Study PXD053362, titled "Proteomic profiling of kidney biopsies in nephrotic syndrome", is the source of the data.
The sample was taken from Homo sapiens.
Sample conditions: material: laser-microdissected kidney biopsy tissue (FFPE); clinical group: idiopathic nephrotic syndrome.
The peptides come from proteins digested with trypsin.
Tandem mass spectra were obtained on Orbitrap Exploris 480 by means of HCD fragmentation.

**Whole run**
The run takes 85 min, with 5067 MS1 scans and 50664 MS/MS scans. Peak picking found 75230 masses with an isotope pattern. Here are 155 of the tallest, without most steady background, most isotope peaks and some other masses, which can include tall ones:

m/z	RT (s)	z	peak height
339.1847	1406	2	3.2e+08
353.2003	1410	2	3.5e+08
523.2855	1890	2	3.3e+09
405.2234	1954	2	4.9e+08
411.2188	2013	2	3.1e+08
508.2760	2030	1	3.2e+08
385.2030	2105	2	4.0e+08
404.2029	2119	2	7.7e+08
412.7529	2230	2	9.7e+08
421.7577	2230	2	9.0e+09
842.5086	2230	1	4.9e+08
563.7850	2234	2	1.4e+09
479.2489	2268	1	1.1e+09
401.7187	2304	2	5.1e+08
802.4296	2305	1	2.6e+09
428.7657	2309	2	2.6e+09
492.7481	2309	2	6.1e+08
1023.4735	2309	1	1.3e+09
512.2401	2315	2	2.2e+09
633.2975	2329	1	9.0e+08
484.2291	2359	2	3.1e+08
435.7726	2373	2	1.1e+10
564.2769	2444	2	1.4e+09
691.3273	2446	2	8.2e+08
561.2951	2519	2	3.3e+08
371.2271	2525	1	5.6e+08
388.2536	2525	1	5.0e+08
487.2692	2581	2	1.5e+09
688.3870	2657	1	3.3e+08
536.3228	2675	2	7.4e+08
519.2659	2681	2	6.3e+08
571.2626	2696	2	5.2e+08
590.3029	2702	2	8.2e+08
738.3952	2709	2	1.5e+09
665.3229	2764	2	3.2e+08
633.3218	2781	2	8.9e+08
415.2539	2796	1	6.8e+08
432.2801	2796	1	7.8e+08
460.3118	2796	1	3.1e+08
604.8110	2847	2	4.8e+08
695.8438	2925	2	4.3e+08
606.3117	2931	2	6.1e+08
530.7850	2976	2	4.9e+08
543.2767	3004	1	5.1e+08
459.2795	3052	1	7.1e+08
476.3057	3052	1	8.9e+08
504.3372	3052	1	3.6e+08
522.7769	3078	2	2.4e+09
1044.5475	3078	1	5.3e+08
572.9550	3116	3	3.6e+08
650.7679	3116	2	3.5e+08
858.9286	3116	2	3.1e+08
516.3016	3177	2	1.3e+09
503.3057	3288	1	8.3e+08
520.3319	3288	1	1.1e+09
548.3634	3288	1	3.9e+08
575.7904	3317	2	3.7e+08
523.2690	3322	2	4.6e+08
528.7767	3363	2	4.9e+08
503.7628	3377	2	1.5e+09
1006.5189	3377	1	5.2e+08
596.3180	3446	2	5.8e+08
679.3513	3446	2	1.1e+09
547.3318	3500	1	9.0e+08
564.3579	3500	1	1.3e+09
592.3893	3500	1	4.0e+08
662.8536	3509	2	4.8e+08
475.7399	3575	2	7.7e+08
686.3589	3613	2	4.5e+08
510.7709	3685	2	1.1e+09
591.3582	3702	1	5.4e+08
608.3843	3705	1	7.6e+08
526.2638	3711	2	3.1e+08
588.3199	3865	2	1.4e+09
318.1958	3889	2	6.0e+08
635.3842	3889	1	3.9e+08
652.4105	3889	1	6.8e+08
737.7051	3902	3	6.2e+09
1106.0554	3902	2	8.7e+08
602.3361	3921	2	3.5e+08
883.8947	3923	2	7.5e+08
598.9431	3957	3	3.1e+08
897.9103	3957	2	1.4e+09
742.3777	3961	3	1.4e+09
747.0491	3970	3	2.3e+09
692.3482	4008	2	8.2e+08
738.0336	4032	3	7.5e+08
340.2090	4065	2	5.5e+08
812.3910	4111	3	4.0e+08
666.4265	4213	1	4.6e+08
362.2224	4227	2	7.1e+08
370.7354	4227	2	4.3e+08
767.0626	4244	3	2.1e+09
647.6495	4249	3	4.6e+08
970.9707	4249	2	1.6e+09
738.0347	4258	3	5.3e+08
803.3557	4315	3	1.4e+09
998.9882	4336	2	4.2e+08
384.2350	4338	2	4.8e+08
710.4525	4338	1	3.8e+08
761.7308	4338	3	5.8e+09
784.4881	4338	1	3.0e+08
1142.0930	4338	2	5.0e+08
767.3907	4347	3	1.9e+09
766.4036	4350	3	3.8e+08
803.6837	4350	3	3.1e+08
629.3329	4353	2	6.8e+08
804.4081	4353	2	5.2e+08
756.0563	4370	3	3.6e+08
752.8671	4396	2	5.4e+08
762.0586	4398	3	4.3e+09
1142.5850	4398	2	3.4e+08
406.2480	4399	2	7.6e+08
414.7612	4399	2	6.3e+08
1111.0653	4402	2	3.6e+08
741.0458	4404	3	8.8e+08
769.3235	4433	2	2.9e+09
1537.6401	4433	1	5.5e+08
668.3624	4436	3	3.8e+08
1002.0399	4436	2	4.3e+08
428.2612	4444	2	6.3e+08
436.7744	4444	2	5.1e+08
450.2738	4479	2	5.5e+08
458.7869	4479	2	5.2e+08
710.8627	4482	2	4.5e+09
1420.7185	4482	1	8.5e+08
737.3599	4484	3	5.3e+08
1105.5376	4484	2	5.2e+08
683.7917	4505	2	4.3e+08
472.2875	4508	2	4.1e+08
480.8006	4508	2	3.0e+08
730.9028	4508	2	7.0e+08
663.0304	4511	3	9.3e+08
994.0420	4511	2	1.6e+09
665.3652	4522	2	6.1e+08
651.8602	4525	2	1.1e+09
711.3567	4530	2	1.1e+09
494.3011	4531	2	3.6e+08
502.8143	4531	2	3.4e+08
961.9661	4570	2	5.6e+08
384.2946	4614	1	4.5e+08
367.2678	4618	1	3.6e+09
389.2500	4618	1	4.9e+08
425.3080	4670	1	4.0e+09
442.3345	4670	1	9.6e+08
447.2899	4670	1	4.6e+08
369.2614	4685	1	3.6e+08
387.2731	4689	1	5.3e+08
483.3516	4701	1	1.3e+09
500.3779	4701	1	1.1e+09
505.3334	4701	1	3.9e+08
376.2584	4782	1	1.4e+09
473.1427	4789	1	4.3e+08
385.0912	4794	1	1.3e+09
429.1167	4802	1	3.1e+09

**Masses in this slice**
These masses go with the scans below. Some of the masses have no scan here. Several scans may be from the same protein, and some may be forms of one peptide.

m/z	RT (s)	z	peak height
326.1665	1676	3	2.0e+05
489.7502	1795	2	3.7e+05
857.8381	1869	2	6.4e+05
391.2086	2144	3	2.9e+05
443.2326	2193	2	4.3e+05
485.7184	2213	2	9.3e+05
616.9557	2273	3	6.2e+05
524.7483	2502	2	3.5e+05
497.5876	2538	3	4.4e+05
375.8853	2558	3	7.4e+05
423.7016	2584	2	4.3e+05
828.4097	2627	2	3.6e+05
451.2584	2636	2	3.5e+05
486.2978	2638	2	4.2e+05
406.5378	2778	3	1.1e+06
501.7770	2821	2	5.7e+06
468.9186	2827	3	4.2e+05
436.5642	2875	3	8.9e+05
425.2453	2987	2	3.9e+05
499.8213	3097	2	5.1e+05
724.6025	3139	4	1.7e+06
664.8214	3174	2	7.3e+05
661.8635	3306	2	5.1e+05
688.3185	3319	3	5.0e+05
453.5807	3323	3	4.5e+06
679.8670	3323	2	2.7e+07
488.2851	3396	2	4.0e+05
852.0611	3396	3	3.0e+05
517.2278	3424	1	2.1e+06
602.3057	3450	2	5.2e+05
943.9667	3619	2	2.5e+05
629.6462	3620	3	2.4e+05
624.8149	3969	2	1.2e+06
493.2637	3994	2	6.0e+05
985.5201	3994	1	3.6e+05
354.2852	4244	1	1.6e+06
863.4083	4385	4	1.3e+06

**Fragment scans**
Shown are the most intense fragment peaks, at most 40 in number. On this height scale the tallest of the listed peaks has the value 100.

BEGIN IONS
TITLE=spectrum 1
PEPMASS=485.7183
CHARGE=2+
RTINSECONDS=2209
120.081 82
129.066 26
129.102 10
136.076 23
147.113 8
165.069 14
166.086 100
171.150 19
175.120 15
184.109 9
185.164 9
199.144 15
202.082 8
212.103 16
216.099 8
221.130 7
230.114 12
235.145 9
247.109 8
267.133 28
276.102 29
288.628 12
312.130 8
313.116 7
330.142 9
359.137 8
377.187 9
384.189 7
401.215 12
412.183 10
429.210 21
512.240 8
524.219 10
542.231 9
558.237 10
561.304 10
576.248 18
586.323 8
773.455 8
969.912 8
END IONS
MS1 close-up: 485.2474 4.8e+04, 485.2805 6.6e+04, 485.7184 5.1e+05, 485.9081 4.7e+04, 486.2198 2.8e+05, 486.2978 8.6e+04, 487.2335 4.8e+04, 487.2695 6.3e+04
Peptide call: AGSNVM(ox)QTF [firm, 99%]
Source protein: Betaine--homocysteine S-methyltransferase 1 (BHMT, Q93088) (or a close relative)
Peak annotations: y_1 166.09; y_2 267.13; y_4 542.23; b_2 129.07; b_3 216.10; b_4 330.14; b_5 429.21; b_6 576.25; y_3-18 377.19; y_4-18 524.22; b_4-18 312.13; b_4-17 313.12; b_5-17 412.18; b_6-18 558.24; a_5 401.22; int. SN 202.08; int. QT-18 212.10; int. QT 230.11; int. VM(ox) 247.11; int. M(ox)Q 276.10; immonium F 120.08

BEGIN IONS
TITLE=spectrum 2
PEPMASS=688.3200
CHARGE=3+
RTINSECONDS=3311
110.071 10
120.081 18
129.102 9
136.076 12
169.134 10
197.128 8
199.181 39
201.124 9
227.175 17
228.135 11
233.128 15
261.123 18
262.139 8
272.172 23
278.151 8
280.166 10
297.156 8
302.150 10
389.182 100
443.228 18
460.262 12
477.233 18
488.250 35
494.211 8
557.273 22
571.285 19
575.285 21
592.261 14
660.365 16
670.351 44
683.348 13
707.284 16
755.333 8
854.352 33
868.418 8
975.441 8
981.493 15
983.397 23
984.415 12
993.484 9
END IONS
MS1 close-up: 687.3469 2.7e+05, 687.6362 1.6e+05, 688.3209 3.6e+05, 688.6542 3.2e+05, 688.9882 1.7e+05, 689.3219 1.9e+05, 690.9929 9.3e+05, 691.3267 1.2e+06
Peptide call: ILNNGHAFNVEFDDSQDK [firm, 99%]
Source protein: Carbonic anhydrase 2 (CA2, P00918)
Peak annotations: y_2 262.14; y_4 477.23; y_5 592.26; y_6 707.28; y_7 854.35; y_8 983.40; y_17^2 975.44; b_2 227.18; b_9 981.49; y_1-18 129.10; a_2 199.18; immonium H 110.07; immonium F 120.08

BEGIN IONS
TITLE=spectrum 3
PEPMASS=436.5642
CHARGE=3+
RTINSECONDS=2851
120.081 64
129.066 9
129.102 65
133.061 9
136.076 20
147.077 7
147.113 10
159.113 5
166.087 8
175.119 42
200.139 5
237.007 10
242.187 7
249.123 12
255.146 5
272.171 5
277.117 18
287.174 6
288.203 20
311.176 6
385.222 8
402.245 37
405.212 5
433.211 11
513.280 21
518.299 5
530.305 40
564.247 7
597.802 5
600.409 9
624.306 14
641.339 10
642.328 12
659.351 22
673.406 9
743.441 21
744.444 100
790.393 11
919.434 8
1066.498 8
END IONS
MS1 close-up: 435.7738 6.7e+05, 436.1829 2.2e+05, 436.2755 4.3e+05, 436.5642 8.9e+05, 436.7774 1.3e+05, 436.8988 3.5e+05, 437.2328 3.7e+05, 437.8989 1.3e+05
Peptide call: IKFEMEQNLR [firm, 99%]
Source protein: Keratin, type I cytoskeletal 9 (KRT9, P35527) (or a close relative), a common contaminant
Peak annotations: y_1 175.12; y_2 288.20; y_3 402.25; y_4 530.31; y_5 659.35; y_6 790.39; y_7 919.43; y_8 1066.50; y_9^2 597.80; b_2 242.19; b_4 518.30; y_3-17 385.22; y_4-17 513.28; y_5-18 641.34; y_5-17 642.33; int. FE-28 249.12; int. FE 277.12; int. KFE 405.21; immonium F 120.08

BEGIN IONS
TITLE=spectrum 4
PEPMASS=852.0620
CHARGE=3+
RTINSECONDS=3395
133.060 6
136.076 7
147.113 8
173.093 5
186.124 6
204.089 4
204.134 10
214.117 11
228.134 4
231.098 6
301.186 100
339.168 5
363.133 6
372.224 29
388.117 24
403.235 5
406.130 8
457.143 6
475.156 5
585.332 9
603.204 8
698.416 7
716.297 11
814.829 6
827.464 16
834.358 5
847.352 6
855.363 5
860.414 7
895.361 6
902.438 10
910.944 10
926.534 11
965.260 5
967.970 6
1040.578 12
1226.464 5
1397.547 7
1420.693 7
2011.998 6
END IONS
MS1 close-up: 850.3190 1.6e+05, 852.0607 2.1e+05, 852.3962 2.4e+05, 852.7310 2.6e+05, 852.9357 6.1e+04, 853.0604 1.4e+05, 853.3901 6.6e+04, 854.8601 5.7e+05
Peptide call: EEM(ox)SQLTGQNSGDVNVEINVAPGK and a sodium ion in place of a proton (+21.982 Da), position not fixed by the fragments [good, 90%]
Source protein: Keratin, type I cytoskeletal 9 (KRT9, P35527) (or a close relative), a common contaminant
Peak annotations: y_1 147.11; y_2 204.13; y_3 301.19; y_4 372.22; y_6 585.33; y_7 698.42; y_8 827.46; y_9 926.53; y_10 1040.58; y_14 1420.69; y_17^2 860.41; y_18^2 910.94; b_3 406.13; y_2-18 186.12; y_18-17^2 902.44; b_3-18 388.12; b_4-18 475.16; b_5-18 603.20; b_6-18 716.30; b_13-18 1397.55; a_2 231.10; int. VN 214.12; int. IN 228.13; int. M(ox)SQ 363.13

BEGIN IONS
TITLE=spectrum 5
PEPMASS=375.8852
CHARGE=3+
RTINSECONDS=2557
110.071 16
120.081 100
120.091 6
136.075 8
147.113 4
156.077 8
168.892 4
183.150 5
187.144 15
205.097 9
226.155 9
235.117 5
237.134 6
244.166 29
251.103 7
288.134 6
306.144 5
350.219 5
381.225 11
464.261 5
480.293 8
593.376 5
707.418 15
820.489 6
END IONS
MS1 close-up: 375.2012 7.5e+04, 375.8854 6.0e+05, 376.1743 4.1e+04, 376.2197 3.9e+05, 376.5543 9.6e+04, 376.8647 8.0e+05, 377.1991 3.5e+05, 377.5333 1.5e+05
Peptide call: FGTINIVHPK [firm, 99%]
Source protein: Phosphoserine aminotransferase (PSAT1, Q9Y617)
Peak annotations: y_1 147.11; y_2 244.17; y_3 381.23; y_4 480.29; y_5 593.38; y_6 707.42; b_2 205.10; b_3 306.14; y_2-18 226.16; b_3-18 288.13; int. HP 235.12; int. VH 237.13; int. IVH 350.22; int. NIVH 464.26; immonium H 110.07; immonium F 120.08

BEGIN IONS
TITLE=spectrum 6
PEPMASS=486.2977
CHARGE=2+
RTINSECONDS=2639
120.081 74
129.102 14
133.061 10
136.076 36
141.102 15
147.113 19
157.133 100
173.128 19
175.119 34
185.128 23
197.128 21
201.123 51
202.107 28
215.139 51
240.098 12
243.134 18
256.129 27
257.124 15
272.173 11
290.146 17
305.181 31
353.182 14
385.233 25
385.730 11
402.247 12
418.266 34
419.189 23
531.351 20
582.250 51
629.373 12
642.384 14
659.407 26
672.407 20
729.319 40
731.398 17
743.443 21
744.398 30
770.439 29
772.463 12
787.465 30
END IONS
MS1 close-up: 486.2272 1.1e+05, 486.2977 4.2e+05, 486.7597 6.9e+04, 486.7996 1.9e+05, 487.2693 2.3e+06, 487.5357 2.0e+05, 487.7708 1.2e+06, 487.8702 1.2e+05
Peptide call: ALQQILGTK [firm, 99%]
Source protein: Periostin (POSTN, Q15063)
Peak annotations: y_1 147.11; y_3 305.18; y_4 418.27; y_5 531.35; y_6 659.41; y_7 787.47; b_2 185.13; y_1-18 129.10; y_4-17^2 201.12; y_6-17 642.38; y_7-17 770.44; y_7-18^2 385.23; a_2 157.13

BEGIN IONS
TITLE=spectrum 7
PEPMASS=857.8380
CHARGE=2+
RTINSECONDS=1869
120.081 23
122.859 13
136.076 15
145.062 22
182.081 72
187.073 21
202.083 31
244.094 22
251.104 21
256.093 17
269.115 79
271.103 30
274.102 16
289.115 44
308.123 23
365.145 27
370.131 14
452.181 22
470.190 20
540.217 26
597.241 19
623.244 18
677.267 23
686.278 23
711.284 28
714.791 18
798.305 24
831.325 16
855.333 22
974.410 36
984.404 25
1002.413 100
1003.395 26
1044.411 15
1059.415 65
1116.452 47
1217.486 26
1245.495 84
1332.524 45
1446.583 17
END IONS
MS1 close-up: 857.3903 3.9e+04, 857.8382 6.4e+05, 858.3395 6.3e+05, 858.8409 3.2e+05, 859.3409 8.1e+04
Peptide call: GGSGGSHGGGSGFGGESGGSY [firm, 99%]
Source protein: Keratin, type I cytoskeletal 9 (KRT9, P35527) (or a close relative), a common contaminant
Peak annotations: y_1 182.08; y_2 269.12; y_5 470.19; b_3 202.08; b_7 540.22; b_8 597.24; b_10 711.28; b_11 798.31; b_12 855.33; b_13 1002.41; b_14 1059.42; b_15 1116.45; b_16 1245.50; b_16^2 623.24; b_17 1332.52; b_19 1446.58; y_2-18 251.10; y_3-18 308.12; y_4-18 365.15; y_5-18 452.18; b_13-18 984.40; b_18-18^2 686.28; b_19-18^2 714.79; a_13 974.41; int. GS 145.06; int. GE 187.07; int. GGE 244.09; int. GES-18 256.09; int. GES 274.10; int. SGGS 289.12; immonium F 120.08; immonium Y 136.08

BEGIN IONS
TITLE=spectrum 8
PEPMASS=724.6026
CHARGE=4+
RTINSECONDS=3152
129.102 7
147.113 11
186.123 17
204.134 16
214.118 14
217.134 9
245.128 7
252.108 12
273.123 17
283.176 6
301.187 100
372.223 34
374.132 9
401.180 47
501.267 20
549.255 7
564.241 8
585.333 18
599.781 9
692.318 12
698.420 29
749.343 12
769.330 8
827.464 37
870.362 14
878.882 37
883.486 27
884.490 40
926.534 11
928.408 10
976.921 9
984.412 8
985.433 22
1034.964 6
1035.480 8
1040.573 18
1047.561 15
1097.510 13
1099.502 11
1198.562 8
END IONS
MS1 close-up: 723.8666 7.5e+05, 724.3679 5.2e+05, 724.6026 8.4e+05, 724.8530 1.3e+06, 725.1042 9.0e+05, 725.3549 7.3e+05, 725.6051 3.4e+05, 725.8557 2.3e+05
Relative to scan 4, this peptide measures about 341.22 Da heavier. Recurring here: scan 4's y_2, y_3, y_4, y_6, y_7, y_8, y_9 and y_10.
Peptide call: NHKEEMSQLTGQNSGDVNVEINVAPGK [firm, 99%]
Source protein: Keratin, type I cytoskeletal 9 (KRT9, P35527) (or a close relative), a common contaminant
Peak annotations: y_1 147.11; y_2 204.13; y_3 301.19; y_4 372.22; y_6 585.33; y_7 698.42; y_8 827.46; y_9 926.53; y_10 1040.57; b_2 252.11; b_6 769.33; b_8 984.41; b_9 1097.51; b_9^2 549.26; b_10 1198.56; b_10^2 599.78; b_12^2 692.32; b_13^2 749.34; b_16^2 878.88; b_17^2 928.41; b_18^2 985.43; b_19^2 1034.96; b_20^2 1099.50; y_1-18 129.10; y_2-18 186.12; y_3-18 283.18; b_16-17^2 870.36; b_18-17^2 976.92; int. VN 214.12; int. NSGD 374.13; int. TGQN 401.18

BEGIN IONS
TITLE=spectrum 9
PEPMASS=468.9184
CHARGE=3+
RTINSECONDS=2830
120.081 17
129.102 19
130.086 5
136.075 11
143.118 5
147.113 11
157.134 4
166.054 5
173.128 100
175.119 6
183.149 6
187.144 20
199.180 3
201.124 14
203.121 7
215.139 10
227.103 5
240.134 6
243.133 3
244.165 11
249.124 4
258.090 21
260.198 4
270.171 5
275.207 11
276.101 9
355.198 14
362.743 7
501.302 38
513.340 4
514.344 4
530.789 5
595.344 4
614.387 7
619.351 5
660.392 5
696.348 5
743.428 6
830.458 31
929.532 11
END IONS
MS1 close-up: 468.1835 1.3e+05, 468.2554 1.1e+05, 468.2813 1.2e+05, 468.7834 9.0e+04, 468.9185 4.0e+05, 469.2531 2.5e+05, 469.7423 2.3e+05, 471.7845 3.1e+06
Peptide call: SLGSMVSEIPEKK [firm, 99%]
Source protein: UDP-glucuronosyltransferase 1A9 (UGT1A9, O60656) (or a close relative)
Peak annotations: y_1 147.11; y_2 275.21; y_4 501.30; y_5 614.39; y_6 743.43; y_7 830.46; y_8 929.53; y_9^2 530.79; b_2 201.12; y_1-18 129.10; y_1-17 130.09; b_3-18 240.13; a_2 173.13; int. EI-28 215.14; int. PE 227.10; int. EI 243.13; int. GSM-18 258.09; int. GSM 276.10; int. PEK 355.20

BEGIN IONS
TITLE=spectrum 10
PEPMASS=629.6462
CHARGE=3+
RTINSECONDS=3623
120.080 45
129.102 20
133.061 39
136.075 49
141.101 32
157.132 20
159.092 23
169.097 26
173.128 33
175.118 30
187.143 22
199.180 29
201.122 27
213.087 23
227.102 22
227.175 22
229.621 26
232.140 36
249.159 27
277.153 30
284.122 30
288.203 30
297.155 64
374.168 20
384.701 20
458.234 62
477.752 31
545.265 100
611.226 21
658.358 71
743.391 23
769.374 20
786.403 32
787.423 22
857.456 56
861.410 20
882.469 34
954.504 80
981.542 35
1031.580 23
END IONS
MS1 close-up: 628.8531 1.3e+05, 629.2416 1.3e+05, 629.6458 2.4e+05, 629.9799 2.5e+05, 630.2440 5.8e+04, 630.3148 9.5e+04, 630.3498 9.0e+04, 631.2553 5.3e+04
Peptide call: ASNPEFSSIPAQISPEGR [good, 90%]
Source protein: Talin-1 (TLN1, Q9Y490)
Peak annotations: y_1 175.12; y_2 232.14; y_4 458.23; y_4^2 229.62; y_5 545.27; y_6 658.36; y_7 786.40; y_8 857.46; y_9 954.50; y_9^2 477.75; y_7-17 769.37; y_7-18^2 384.70; int. PA-28 141.10; int. PA 169.10; int. SI-28 173.13; int. SI 201.12; int. PE 227.10; int. PEG 284.12; int. PAQ 297.16; int. PEF 374.17; immonium F 120.08

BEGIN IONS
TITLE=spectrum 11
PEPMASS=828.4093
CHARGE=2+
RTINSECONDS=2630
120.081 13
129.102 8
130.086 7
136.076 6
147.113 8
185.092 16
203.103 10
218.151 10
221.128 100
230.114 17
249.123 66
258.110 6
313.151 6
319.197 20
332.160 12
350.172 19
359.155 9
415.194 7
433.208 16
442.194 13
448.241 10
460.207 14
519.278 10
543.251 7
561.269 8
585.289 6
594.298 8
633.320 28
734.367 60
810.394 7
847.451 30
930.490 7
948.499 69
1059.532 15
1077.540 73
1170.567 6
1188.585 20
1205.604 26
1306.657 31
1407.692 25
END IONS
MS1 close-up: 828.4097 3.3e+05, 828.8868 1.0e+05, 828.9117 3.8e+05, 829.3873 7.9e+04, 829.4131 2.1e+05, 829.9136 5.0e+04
Peptide call: TFTTQETITNAETAK [firm, 99%]
Source protein: Glucose-6-phosphate isomerase (GPI, P06744)
Peak annotations: y_1 147.11; y_2 218.15; y_3 319.20; y_4 448.24; y_5 519.28; y_6 633.32; y_7 734.37; y_8 847.45; y_9 948.50; y_10 1077.54; y_11 1205.60; y_12 1306.66; y_13 1407.69; b_2 249.12; b_3 350.17; y_1-18 129.10; y_1-17 130.09; y_9-18 930.49; y_10-18 1059.53; y_11-17 1188.59; y_11-18^2 594.30; b_3-18 332.16; b_4-18 433.21; b_5-18 561.27; a_2 221.13; int. TT-18 185.09; int. TT 203.10; int. TQ 230.11; int. QE 258.11; int. TQE 359.16; int. TTQE 460.21; immonium F 120.08

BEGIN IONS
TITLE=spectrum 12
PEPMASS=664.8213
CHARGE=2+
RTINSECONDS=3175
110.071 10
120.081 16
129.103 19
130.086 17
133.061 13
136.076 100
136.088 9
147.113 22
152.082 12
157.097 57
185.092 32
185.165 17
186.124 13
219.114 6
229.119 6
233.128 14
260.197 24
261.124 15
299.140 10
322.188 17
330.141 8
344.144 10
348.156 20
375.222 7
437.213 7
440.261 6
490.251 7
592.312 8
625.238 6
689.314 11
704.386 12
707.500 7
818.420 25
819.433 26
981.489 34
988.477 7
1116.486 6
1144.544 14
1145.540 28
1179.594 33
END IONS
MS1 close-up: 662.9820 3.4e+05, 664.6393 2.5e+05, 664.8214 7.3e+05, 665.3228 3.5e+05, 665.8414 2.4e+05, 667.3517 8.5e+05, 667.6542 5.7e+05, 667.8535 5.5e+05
Peptide call: SPYYNTIDDLK [firm, 99%]
Source protein: Keratin, type I cytoskeletal 9 (KRT9, P35527) (or a close relative), a common contaminant
Peak annotations: y_1 147.11; y_2 260.20; y_3 375.22; y_4 490.25; y_6 704.39; y_7 818.42; y_8 981.49; y_9 1144.54; b_2 185.09; b_3 348.16; y_1-18 129.10; y_1-17 130.09; b_3-18 330.14; a_2 157.10; int. ID 229.12; int. PY-28 233.13; int. PY 261.12; int. IDD 344.14; immonium Y 136.08

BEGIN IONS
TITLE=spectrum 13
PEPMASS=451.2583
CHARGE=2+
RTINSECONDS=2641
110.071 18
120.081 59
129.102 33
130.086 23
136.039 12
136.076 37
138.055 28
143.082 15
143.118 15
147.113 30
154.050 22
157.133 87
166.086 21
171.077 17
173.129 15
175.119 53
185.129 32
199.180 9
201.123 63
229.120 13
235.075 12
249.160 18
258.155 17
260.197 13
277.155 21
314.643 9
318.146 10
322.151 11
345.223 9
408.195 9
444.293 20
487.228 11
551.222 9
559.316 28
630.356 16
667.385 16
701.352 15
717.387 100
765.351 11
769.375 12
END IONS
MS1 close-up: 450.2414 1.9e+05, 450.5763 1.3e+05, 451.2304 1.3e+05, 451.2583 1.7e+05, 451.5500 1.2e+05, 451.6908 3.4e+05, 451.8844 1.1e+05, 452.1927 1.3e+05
Peptide call: ALSADVLGR [firm, 99%]
Source protein: T-complex protein 1 subunit eta (CCT7, Q99832)
Peak annotations: y_1 175.12; y_3 345.22; y_4 444.29; y_5 559.32; y_6 630.36; y_7 717.39; b_2 185.13; a_2 157.13

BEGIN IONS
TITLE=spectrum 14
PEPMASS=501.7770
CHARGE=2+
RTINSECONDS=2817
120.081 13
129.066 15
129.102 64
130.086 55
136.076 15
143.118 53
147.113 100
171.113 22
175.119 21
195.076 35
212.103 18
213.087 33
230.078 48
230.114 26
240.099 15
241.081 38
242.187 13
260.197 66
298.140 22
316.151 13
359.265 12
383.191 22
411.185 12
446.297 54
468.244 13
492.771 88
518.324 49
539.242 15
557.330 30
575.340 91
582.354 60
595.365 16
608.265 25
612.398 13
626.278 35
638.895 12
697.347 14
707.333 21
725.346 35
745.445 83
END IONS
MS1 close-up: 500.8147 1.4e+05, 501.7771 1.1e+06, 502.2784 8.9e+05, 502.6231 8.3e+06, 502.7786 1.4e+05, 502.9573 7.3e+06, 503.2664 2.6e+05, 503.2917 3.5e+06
Peptide call: QEGLESVLK [firm, 99%]
Source protein: Junction plakoglobin (JUP, P14923)
Peak annotations: y_1 147.11; y_2 260.20; y_3 359.27; y_4 446.30; y_5 575.34; y_7 745.45; y_1-18 129.10; y_1-17 130.09; y_2-18 242.19; y_5-18 557.33; b_2-18 240.10; b_2-17 241.08; b_4-17 411.19; b_5-18 539.24; b_6-18 626.28; b_7-18 725.35; a_2 230.11; precursor-18^2 492.77; int. GL-28 143.12; int. GL 171.11; int. ESV-18 298.14; int. ESV 316.15

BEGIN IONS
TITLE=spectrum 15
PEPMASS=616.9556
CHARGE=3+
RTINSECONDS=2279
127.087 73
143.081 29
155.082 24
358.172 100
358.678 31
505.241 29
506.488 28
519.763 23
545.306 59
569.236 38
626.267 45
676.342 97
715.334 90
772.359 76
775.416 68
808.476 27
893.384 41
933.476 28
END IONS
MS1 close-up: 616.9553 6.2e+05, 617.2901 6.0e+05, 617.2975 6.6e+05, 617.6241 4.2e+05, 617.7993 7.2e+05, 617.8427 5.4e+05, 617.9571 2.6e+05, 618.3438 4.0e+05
Peptide call: GPP(ox)GPM(ox)GPP(ox)GLAGPP(ox)GESGR [speculative, 20%] or GPP(ox)GP(ox)MGPP(ox)GLAGPP(ox)GESGR [speculative, 10%]
Localization is not certain.
Source protein: Collagen alpha-1(I) chain (COL1A1, P02452), if the peptide is right
Peak annotations (first sequence): y_5 505.24; y_7 715.33; y_7^2 358.17; y_8 772.36; b_2 155.08; b_6 569.24; b_7 626.27; b_10 893.38; a_2 127.09

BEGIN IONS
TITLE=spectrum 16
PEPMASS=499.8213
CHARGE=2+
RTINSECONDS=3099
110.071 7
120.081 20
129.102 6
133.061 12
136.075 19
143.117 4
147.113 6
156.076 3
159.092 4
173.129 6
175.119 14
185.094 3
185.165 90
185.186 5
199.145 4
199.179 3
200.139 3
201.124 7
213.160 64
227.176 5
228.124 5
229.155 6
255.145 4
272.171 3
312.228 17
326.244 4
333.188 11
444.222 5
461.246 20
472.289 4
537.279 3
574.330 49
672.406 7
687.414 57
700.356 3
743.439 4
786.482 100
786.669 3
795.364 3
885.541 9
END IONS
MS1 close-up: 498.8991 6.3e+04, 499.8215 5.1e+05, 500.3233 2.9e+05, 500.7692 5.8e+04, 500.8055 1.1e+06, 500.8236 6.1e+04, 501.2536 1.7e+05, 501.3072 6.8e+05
Peptide call: LVVLLQGTR [firm, 99%]
Source protein: Annexin A6 (ANXA6, P08133)
Peak annotations: y_1 175.12; y_3 333.19; y_4 461.25; y_5 574.33; y_6 687.41; y_7 786.48; b_2 213.16; b_3 312.23; y_4-17 444.22; a_2 185.17; int. VV 199.15; int. LL-28 199.18; int. LL 227.18; int. VLL 326.24

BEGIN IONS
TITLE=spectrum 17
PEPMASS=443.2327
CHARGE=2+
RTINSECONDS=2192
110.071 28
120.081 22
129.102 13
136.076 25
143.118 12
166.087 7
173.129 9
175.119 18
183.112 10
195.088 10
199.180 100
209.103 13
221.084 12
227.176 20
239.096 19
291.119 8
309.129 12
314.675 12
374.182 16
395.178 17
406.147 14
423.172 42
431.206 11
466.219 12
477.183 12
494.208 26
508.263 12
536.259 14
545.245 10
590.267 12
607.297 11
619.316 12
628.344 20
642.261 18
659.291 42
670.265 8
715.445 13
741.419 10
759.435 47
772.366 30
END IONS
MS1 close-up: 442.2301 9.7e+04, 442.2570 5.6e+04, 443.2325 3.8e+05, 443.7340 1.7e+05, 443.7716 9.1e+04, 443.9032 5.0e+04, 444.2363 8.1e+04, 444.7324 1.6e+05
Peptide call: ILNNGHAF [firm, 99%]
Source protein: Carbonic anhydrase 2 (CA2, P00918)
Peak annotations: y_1 166.09; y_3 374.18; y_4 431.21; y_5 545.25; y_6 659.29; y_7 772.37; b_2 227.18; y_6-17 642.26; a_2 199.18; int. GH 195.09; int. HA 209.10; int. NGH 309.13; int. NNGH 423.17; immonium H 110.07; immonium F 120.08

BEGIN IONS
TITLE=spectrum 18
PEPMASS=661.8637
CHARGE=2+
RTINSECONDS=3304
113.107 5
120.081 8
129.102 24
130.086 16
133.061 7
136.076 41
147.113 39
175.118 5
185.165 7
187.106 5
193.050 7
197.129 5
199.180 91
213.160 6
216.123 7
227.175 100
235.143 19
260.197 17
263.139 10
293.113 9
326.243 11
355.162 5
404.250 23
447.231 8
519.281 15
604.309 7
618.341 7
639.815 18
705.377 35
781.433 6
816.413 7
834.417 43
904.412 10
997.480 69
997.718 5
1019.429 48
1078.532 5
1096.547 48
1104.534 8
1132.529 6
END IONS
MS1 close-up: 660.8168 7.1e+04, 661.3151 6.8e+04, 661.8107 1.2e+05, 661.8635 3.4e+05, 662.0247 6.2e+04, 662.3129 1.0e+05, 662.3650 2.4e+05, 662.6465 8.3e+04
Peptide call: LLVYESVDGTVK [firm, 99%]
Source protein: Tenascin (TNC, P24821)
Peak annotations: y_1 147.11; y_4 404.25; y_5 519.28; y_8 834.42; y_9 997.48; y_10 1096.55; b_2 227.18; b_3 326.24; b_5 618.34; b_6 705.38; y_1-18 129.10; y_1-17 130.09; y_8-18 816.41; y_10-18 1078.53; a_2 199.18; int. LV-28 185.17; int. SV 187.11; int. LV 213.16; int. VY-28 235.14; int. VY 263.14; int. YE 293.11; immonium Y 136.08

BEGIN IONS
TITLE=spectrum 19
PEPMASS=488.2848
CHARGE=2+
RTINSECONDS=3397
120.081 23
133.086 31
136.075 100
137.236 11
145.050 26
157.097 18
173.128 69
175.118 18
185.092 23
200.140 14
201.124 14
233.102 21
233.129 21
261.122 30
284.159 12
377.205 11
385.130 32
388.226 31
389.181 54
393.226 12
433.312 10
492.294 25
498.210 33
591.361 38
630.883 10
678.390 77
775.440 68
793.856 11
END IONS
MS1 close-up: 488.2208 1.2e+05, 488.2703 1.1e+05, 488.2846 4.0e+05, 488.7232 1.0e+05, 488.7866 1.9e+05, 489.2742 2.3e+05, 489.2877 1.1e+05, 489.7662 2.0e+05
Peptide call: SLPSVVFAR [firm, 99%]
Source protein: UDP-glucuronosyltransferase 1A9 (UGT1A9, O60656) (or a close relative)
Peak annotations: y_1 175.12; y_3 393.23; y_4 492.29; y_5 591.36; y_6 678.39; y_7 775.44; y_7^2 388.23; b_2 201.12; a_2 173.13; int. PS-28 157.10; int. PS 185.09; int. PSV 284.16; immonium F 120.08

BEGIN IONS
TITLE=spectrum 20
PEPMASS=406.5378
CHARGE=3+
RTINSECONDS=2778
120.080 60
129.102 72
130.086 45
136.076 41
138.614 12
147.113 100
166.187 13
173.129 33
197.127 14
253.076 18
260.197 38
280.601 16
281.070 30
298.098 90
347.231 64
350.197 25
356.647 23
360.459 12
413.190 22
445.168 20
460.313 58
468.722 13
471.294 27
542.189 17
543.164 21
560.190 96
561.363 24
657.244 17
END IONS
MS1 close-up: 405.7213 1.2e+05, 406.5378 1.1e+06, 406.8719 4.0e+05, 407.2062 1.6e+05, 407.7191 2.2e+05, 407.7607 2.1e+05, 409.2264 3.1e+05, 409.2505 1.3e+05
Peptide call: C(cam)HFDPTISLK [firm, 99%]
Source protein: Betaine--homocysteine S-methyltransferase 1 (BHMT, Q93088)
Peak annotations: y_1 147.11; y_2 260.20; y_3 347.23; y_4 460.31; y_5 561.36; b_2 298.10; b_3 445.17; b_4 560.19; b_4^2 280.60; b_5 657.24; y_1-18 129.10; y_1-17 130.09; b_4-18 542.19; immonium F 120.08

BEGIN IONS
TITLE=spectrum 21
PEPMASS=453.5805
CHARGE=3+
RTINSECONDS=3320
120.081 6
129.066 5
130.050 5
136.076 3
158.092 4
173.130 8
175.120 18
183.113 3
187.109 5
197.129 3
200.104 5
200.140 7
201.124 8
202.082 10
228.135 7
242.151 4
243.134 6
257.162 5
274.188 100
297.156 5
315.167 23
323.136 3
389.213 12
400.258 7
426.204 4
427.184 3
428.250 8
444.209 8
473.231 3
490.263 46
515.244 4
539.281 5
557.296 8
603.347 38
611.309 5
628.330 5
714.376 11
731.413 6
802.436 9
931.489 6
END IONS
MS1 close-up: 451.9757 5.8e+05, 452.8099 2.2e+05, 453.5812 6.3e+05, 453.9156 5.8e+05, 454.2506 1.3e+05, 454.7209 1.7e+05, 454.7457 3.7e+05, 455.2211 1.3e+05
Peptide call: ISNLEAQITDVR [firm, 99%]
Source protein: Keratin, type I cytoskeletal 9 (KRT9, P35527) (or a close relative), a common contaminant
Peak annotations: y_1 175.12; y_2 274.19; y_3 389.21; y_4 490.26; y_5 603.35; y_6 731.41; y_7 802.44; y_8 931.49; b_2 201.12; b_3 315.17; b_4 428.25; b_5 557.30; b_6 628.33; y_1-17 158.09; y_2-17 257.16; y_4-17 473.23; y_6-17 714.38; b_2-18 183.11; b_3-18 297.16; b_5-18 539.28; b_6-17 611.31; a_2 173.13; a_4 400.26; int. AQ 200.10; int. NL-28 200.14; int. SN 202.08; int. NL 228.14; int. QI 242.15; int. LE 243.13; int. SNLE 444.21

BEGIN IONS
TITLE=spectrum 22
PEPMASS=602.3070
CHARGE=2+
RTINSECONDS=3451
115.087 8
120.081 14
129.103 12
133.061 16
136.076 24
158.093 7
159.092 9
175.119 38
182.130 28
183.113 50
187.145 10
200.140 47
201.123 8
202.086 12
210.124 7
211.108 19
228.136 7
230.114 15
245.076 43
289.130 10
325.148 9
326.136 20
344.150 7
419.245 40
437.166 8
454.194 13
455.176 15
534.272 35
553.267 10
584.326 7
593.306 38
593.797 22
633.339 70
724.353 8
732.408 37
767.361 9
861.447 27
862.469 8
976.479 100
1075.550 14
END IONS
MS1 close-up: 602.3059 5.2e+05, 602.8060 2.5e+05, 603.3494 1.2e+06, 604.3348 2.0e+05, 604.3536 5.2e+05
Peptide call: QVDEVVDIMR [firm, 99%]
Source protein: Vesicle-associated membrane protein 2 (VAMP2, P63027) (or a close relative)
Peak annotations: y_1 175.12; y_3 419.25; y_4 534.27; y_5 633.34; y_6 732.41; y_7 861.45; y_8 976.48; y_9 1075.55; b_2 228.14; y_1-17 158.09; y_2-17 289.13; b_2-18 210.12; b_2-17 211.11; b_3-18 325.15; b_3-17 326.14; b_4-18 454.19; b_4-17 455.18; b_5-18 553.27; b_7-18 767.36; a_2 200.14; precursor-18^2 593.31; precursor-17^2 593.80; int. DE 245.08

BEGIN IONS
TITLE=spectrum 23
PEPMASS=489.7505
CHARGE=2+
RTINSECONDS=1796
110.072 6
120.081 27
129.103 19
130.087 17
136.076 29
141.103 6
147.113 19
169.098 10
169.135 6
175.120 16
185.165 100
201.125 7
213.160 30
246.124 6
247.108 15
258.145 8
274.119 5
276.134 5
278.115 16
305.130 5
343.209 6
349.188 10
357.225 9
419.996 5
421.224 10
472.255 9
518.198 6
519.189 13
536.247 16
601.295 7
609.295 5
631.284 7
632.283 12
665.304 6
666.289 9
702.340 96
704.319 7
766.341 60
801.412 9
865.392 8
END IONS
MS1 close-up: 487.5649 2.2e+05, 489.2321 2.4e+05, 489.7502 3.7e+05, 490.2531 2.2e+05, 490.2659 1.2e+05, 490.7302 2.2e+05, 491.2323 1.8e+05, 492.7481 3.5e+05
Peptide call: LVTEDVM(ox)R [firm, 99%]
Source protein: Glucose-6-phosphate isomerase (GPI, P06744)
Peak annotations: y_1 175.12; y_3 421.22; y_4 536.25; y_6 766.34; b_2 213.16; y_2-17 305.13; y_3-64 357.23; y_4-64 472.26; y_5-64 601.30; y_6-64 702.34; y_7-64 801.41; a_2 185.17

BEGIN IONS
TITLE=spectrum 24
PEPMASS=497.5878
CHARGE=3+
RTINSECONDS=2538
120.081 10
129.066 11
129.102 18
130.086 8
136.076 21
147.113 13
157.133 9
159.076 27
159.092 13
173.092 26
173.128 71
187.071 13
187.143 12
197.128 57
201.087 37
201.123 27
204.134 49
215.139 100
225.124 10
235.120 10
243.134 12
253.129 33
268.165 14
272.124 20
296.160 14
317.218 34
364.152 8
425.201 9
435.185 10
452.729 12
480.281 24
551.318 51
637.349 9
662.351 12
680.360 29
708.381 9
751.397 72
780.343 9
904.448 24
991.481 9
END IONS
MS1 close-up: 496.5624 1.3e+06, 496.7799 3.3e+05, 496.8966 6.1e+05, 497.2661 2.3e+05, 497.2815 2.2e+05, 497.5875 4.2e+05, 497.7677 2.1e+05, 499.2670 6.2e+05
Peptide call: SLADLSPSTHYTAK [good, 85%]
Source protein: Tenascin (TNC, P24821)
Peak annotations: y_1 147.11; y_8 904.45; y_8^2 452.73; y_9 991.48; b_2 201.12; y_1-18 129.10; y_1-17 130.09; a_2 173.13; immonium Y 136.08

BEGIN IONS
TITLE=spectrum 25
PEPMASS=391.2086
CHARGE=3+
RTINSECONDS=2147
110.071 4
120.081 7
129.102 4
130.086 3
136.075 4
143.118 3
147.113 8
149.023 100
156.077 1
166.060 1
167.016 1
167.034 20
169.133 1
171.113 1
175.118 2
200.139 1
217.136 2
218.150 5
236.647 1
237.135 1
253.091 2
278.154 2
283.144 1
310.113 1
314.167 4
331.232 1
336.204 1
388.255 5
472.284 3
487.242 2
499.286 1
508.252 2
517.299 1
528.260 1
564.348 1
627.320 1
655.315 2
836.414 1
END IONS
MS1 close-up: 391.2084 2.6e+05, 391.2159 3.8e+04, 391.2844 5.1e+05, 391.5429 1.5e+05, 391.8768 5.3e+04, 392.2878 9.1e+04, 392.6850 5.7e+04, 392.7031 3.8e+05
Peptide call: VVHDGFEGLAK [firm, 99%]
Source protein: ATP-dependent 6-phosphofructokinase, liver type (PFKL, P17858) (or a close relative)
Peak annotations: y_1 147.11; y_2 218.15; y_3 331.23; y_4 388.26; y_5 517.30; y_8 836.41; y_9^2 487.24; b_3 336.20; b_5 508.25; b_6 655.32; y_1-18 129.10; y_1-17 130.09; y_2-18 200.14; y_5-18 499.29; y_10-17^2 528.26; int. HDG 310.11; immonium H 110.07; immonium F 120.08

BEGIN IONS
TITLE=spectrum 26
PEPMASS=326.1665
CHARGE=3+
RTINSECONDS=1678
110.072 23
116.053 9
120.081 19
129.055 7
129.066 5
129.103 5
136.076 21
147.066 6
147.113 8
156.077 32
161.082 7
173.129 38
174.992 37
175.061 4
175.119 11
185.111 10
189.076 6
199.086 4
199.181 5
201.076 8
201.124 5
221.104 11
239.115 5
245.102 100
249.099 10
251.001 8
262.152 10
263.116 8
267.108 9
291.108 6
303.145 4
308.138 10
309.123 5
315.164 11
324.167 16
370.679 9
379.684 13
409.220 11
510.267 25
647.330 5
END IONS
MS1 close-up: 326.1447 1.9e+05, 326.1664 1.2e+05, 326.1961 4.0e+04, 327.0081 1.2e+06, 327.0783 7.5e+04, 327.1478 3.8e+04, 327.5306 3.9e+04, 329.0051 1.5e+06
Peptide call: SLEHTFSR [firm, 99%]
Source protein: UDP-glucuronosyltransferase 1A6 (UGT1A6, P19224)
Peak annotations: y_1 175.12; y_2 262.15; y_3 409.22; y_4 510.27; y_5 647.33; y_5^2 324.17; b_2 201.12; y_5-18^2 315.16; y_6-18^2 379.68; a_2 173.13; immonium H 110.07; immonium F 120.08

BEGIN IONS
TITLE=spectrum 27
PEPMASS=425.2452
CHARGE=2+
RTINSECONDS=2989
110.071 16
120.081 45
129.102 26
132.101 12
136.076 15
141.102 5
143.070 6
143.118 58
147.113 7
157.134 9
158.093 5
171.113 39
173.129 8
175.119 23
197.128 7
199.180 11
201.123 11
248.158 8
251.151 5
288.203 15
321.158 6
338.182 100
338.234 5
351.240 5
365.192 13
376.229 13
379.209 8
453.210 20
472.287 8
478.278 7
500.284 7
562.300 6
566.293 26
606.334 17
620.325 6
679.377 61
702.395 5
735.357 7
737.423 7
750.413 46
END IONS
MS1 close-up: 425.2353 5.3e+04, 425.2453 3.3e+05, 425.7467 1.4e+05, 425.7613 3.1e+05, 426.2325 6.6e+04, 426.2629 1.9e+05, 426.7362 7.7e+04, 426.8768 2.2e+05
Peptide call: VALLDYR [firm, 99%]
Source protein: Translationally-controlled tumor protein (TPT1, P13693)
Peak annotations: y_1 175.12; y_2 338.18; y_3 453.21; y_4 566.29; y_5 679.38; y_6 750.41; b_2 171.11; y_1-17 158.09; y_2-17 321.16; a_2 143.12; immonium Y 136.08

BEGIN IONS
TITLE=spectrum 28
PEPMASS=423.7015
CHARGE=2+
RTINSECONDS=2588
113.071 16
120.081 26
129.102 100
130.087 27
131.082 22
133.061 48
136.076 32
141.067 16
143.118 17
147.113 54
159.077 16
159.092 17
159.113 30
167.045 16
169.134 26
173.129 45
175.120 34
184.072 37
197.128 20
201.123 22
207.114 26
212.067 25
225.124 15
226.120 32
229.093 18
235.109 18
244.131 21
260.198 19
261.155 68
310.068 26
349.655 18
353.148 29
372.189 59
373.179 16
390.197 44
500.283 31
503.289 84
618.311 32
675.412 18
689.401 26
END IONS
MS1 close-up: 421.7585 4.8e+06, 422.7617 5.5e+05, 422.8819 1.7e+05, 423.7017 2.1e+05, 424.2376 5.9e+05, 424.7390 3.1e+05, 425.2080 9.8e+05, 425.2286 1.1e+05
Peptide call: NNDLENK [firm, 99%]
Source protein: Keratin, type I cytoskeletal 9 (KRT9, P35527) (or a close relative), a common contaminant
Peak annotations: y_1 147.11; y_2 261.16; y_3 390.20; y_4 503.29; y_5 618.31; b_2 229.09; y_1-18 129.10; y_1-17 130.09; y_2-17 244.13; y_3-18 372.19; y_3-17 373.18; b_2-17 212.07

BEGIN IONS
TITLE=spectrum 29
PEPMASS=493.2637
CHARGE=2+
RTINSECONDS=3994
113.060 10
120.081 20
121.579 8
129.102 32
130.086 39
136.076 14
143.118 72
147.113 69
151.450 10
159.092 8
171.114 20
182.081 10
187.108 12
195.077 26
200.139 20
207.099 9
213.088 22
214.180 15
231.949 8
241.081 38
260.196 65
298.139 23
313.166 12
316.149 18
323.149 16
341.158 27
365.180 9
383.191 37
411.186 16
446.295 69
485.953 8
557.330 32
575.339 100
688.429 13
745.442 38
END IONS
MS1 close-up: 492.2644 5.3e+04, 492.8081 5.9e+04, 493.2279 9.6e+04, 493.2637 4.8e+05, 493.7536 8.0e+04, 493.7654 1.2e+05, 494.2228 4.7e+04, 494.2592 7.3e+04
Compared with scan 14, this peptide measures about 17.03 Da lighter. The peaks in common include that scan's y_1, y_2, y_4, y_5 and y_7.
Peptide call: (pyro)-QEGLESVLK [firm, 99%]
Source protein: Junction plakoglobin (JUP, P14923)
Peak annotations: y_1 147.11; y_2 260.20; y_4 446.30; y_5 575.34; y_6 688.43; y_7 745.44; b_2 241.08; b_4 411.19; y_1-18 129.10; y_1-17 130.09; y_5-18 557.33; a_2 213.09; a_4 383.19; int. GL-28 143.12; int. GL 171.11; int. SV 187.11; int. ESV-18 298.14; int. ESV 316.15

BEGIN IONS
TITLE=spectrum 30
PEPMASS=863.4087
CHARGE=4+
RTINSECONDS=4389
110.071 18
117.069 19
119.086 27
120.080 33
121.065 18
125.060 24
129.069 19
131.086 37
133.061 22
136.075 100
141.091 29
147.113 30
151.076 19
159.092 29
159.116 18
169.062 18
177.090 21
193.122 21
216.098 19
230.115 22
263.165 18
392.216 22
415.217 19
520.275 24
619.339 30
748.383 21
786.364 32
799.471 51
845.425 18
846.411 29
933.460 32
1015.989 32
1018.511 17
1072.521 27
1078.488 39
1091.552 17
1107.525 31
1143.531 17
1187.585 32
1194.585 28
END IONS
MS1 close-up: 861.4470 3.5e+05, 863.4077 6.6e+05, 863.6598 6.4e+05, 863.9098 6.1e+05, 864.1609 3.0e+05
Peptide call: K(cm)DIENQYETQITQIEHEVSSSGQEVQSSAK [speculative, 35%]
Source protein: Keratin, type I cytoskeletal 9 (KRT9, P35527) (or a close relative), a common contaminant, if the peptide is right
Peak annotations: y_1 147.11; y_4 392.22; y_5 520.28; y_6 619.34; y_7 748.38; y_9 933.46; y_11 1107.53; y_19^2 1015.99; y_20^2 1072.52; b_3 415.22; b_6 786.36; b_8 1078.49; int. QS 216.10; int. TQ 230.12; immonium H 110.07; immonium Y 136.08

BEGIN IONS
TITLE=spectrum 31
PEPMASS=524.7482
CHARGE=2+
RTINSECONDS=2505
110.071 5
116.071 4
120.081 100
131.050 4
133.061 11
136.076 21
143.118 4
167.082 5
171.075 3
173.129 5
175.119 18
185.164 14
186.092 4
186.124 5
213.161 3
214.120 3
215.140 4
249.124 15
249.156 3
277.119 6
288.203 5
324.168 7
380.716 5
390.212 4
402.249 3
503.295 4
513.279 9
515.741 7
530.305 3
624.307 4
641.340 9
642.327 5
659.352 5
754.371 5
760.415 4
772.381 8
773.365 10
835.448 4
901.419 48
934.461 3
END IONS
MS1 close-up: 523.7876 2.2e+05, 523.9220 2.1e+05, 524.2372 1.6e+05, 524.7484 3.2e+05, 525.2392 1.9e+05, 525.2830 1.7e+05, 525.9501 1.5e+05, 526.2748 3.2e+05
Against scan 3, the neutral mass is about 259.19 Da lighter. Shared peaks include scan 3's y_1, y_2, y_3 and y_4.
Peptide call: FEME(-h2o)QNLR [good, 85%]
Source protein: Keratin, type I cytoskeletal 9 (KRT9, P35527) (or a close relative), a common contaminant
Peak annotations: y_1 175.12; y_2 288.20; y_3 402.25; y_4 530.31; y_5 641.34; y_6 772.38; y_7 901.42; b_2 277.12; y_4-17 513.28; y_5-17 624.31; y_6-18 754.37; a_2 249.12; precursor-18^2 515.74; immonium F 120.08

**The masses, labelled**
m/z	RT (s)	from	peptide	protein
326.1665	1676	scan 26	SLEHTFSR	UGT1A6
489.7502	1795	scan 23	LVTEDVM(ox)R	GPI
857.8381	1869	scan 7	GGSGGSHGGGSGFGGESGGSY	KRT9 (or a close relative), a contaminant
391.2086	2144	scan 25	VVHDGFEGLAK	PFKL (or a close relative)
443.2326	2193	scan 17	ILNNGHAF	CA2
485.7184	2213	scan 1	AGSNVM(ox)QTF	BHMT (or a close relative)
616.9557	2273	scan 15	GPP(ox)GPM(ox)GPP(ox)GLAGPP(ox)GESGR (only a guess)	COL1A1, if the peptide is right
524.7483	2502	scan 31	FEME(-h2o)QNLR	KRT9 (or a close relative), a contaminant
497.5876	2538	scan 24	SLADLSPSTHYTAK	TNC
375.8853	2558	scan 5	FGTINIVHPK	PSAT1
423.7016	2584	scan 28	NNDLENK	KRT9 (or a close relative), a contaminant
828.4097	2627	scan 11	TFTTQETITNAETAK	GPI
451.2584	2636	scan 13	ALSADVLGR	CCT7
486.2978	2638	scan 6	ALQQILGTK	POSTN
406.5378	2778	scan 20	C(cam)HFDPTISLK	BHMT
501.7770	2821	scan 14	QEGLESVLK	JUP
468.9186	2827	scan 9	SLGSMVSEIPEKK	UGT1A9 (or a close relative)
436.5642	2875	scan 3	IKFEMEQNLR	KRT9 (or a close relative), a contaminant
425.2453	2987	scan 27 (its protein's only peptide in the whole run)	VALLDYR	TPT1 (rests on one peptide)
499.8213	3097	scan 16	LVVLLQGTR	ANXA6
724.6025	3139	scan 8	NHKEEMSQLTGQNSGDVNVEINVAPGK	KRT9 (or a close relative), a contaminant
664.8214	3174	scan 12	SPYYNTIDDLK	KRT9 (or a close relative), a contaminant
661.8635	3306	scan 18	LLVYESVDGTVK	TNC
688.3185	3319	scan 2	ILNNGHAFNVEFDDSQDK	CA2
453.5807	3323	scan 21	ISNLEAQITDVR	KRT9 (or a close relative), a contaminant
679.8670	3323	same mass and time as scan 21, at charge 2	ISNLEAQITDVR	KRT9 (or a close relative), a contaminant
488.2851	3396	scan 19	SLPSVVFAR	UGT1A9 (or a close relative)
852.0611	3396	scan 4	EEM(ox)SQLTGQNSGDVNVEINVAPGK plus a sodium ion in place of a proton (+21.982 Da), site not determined	KRT9 (or a close relative), a contaminant
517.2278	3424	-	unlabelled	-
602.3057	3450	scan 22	QVDEVVDIMR	VAMP2 (or a close relative)
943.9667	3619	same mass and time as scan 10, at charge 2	ASNPEFSSIPAQISPEGR	TLN1
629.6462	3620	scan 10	ASNPEFSSIPAQISPEGR	TLN1
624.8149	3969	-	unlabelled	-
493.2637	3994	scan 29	(pyro)-QEGLESVLK	JUP
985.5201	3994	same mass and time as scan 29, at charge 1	(pyro)-QEGLESVLK	JUP
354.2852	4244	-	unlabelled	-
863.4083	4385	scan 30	K(cm)DIENQYETQITQIEHEVSSSGQEVQSSAK (only a guess)	KRT9 (or a close relative), a contaminant, if the peptide is right

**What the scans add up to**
- Scans 1 and 20: 2 peptides of Betaine--homocysteine S-methyltransferase 1 (BHMT, Q93088). These scans cover residues 66-74 and 217-226 of its 406 residues. 1 of the peptides could also come from a close relative.
- Scans 2 and 17: 2 peptides of Carbonic anhydrase 2 (CA2, P00918). These scans cover residues 59-76 of its 260 residues.
- Scans 3, 4, 7, 8, 12, 21, 28 and 31: 8 peptides of Keratin, type I cytoskeletal 9 (KRT9, P35527), a common contaminant. These scans cover residues 178-184, 202-212, 241-250, 291-317, 416-427 and 580-600 of its 623 residues. Scan 30 may belong here too.
- Scans 9 and 19: 2 peptides of UDP-glucuronosyltransferase 1A9 (UGT1A9, O60656). These scans cover residues 162-170 and 303-315 of its 530 residues. Each could also come from a close relative.
- Scans 11 and 23: 2 peptides of Glucose-6-phosphate isomerase (GPI, P06744). These scans cover residues 59-66 and 212-226 of its 558 residues.
- Scans 18 and 24: 2 peptides of Tenascin (TNC, P24821). These scans cover residues 1918-1929 and 1941-1954 of its 2201 residues.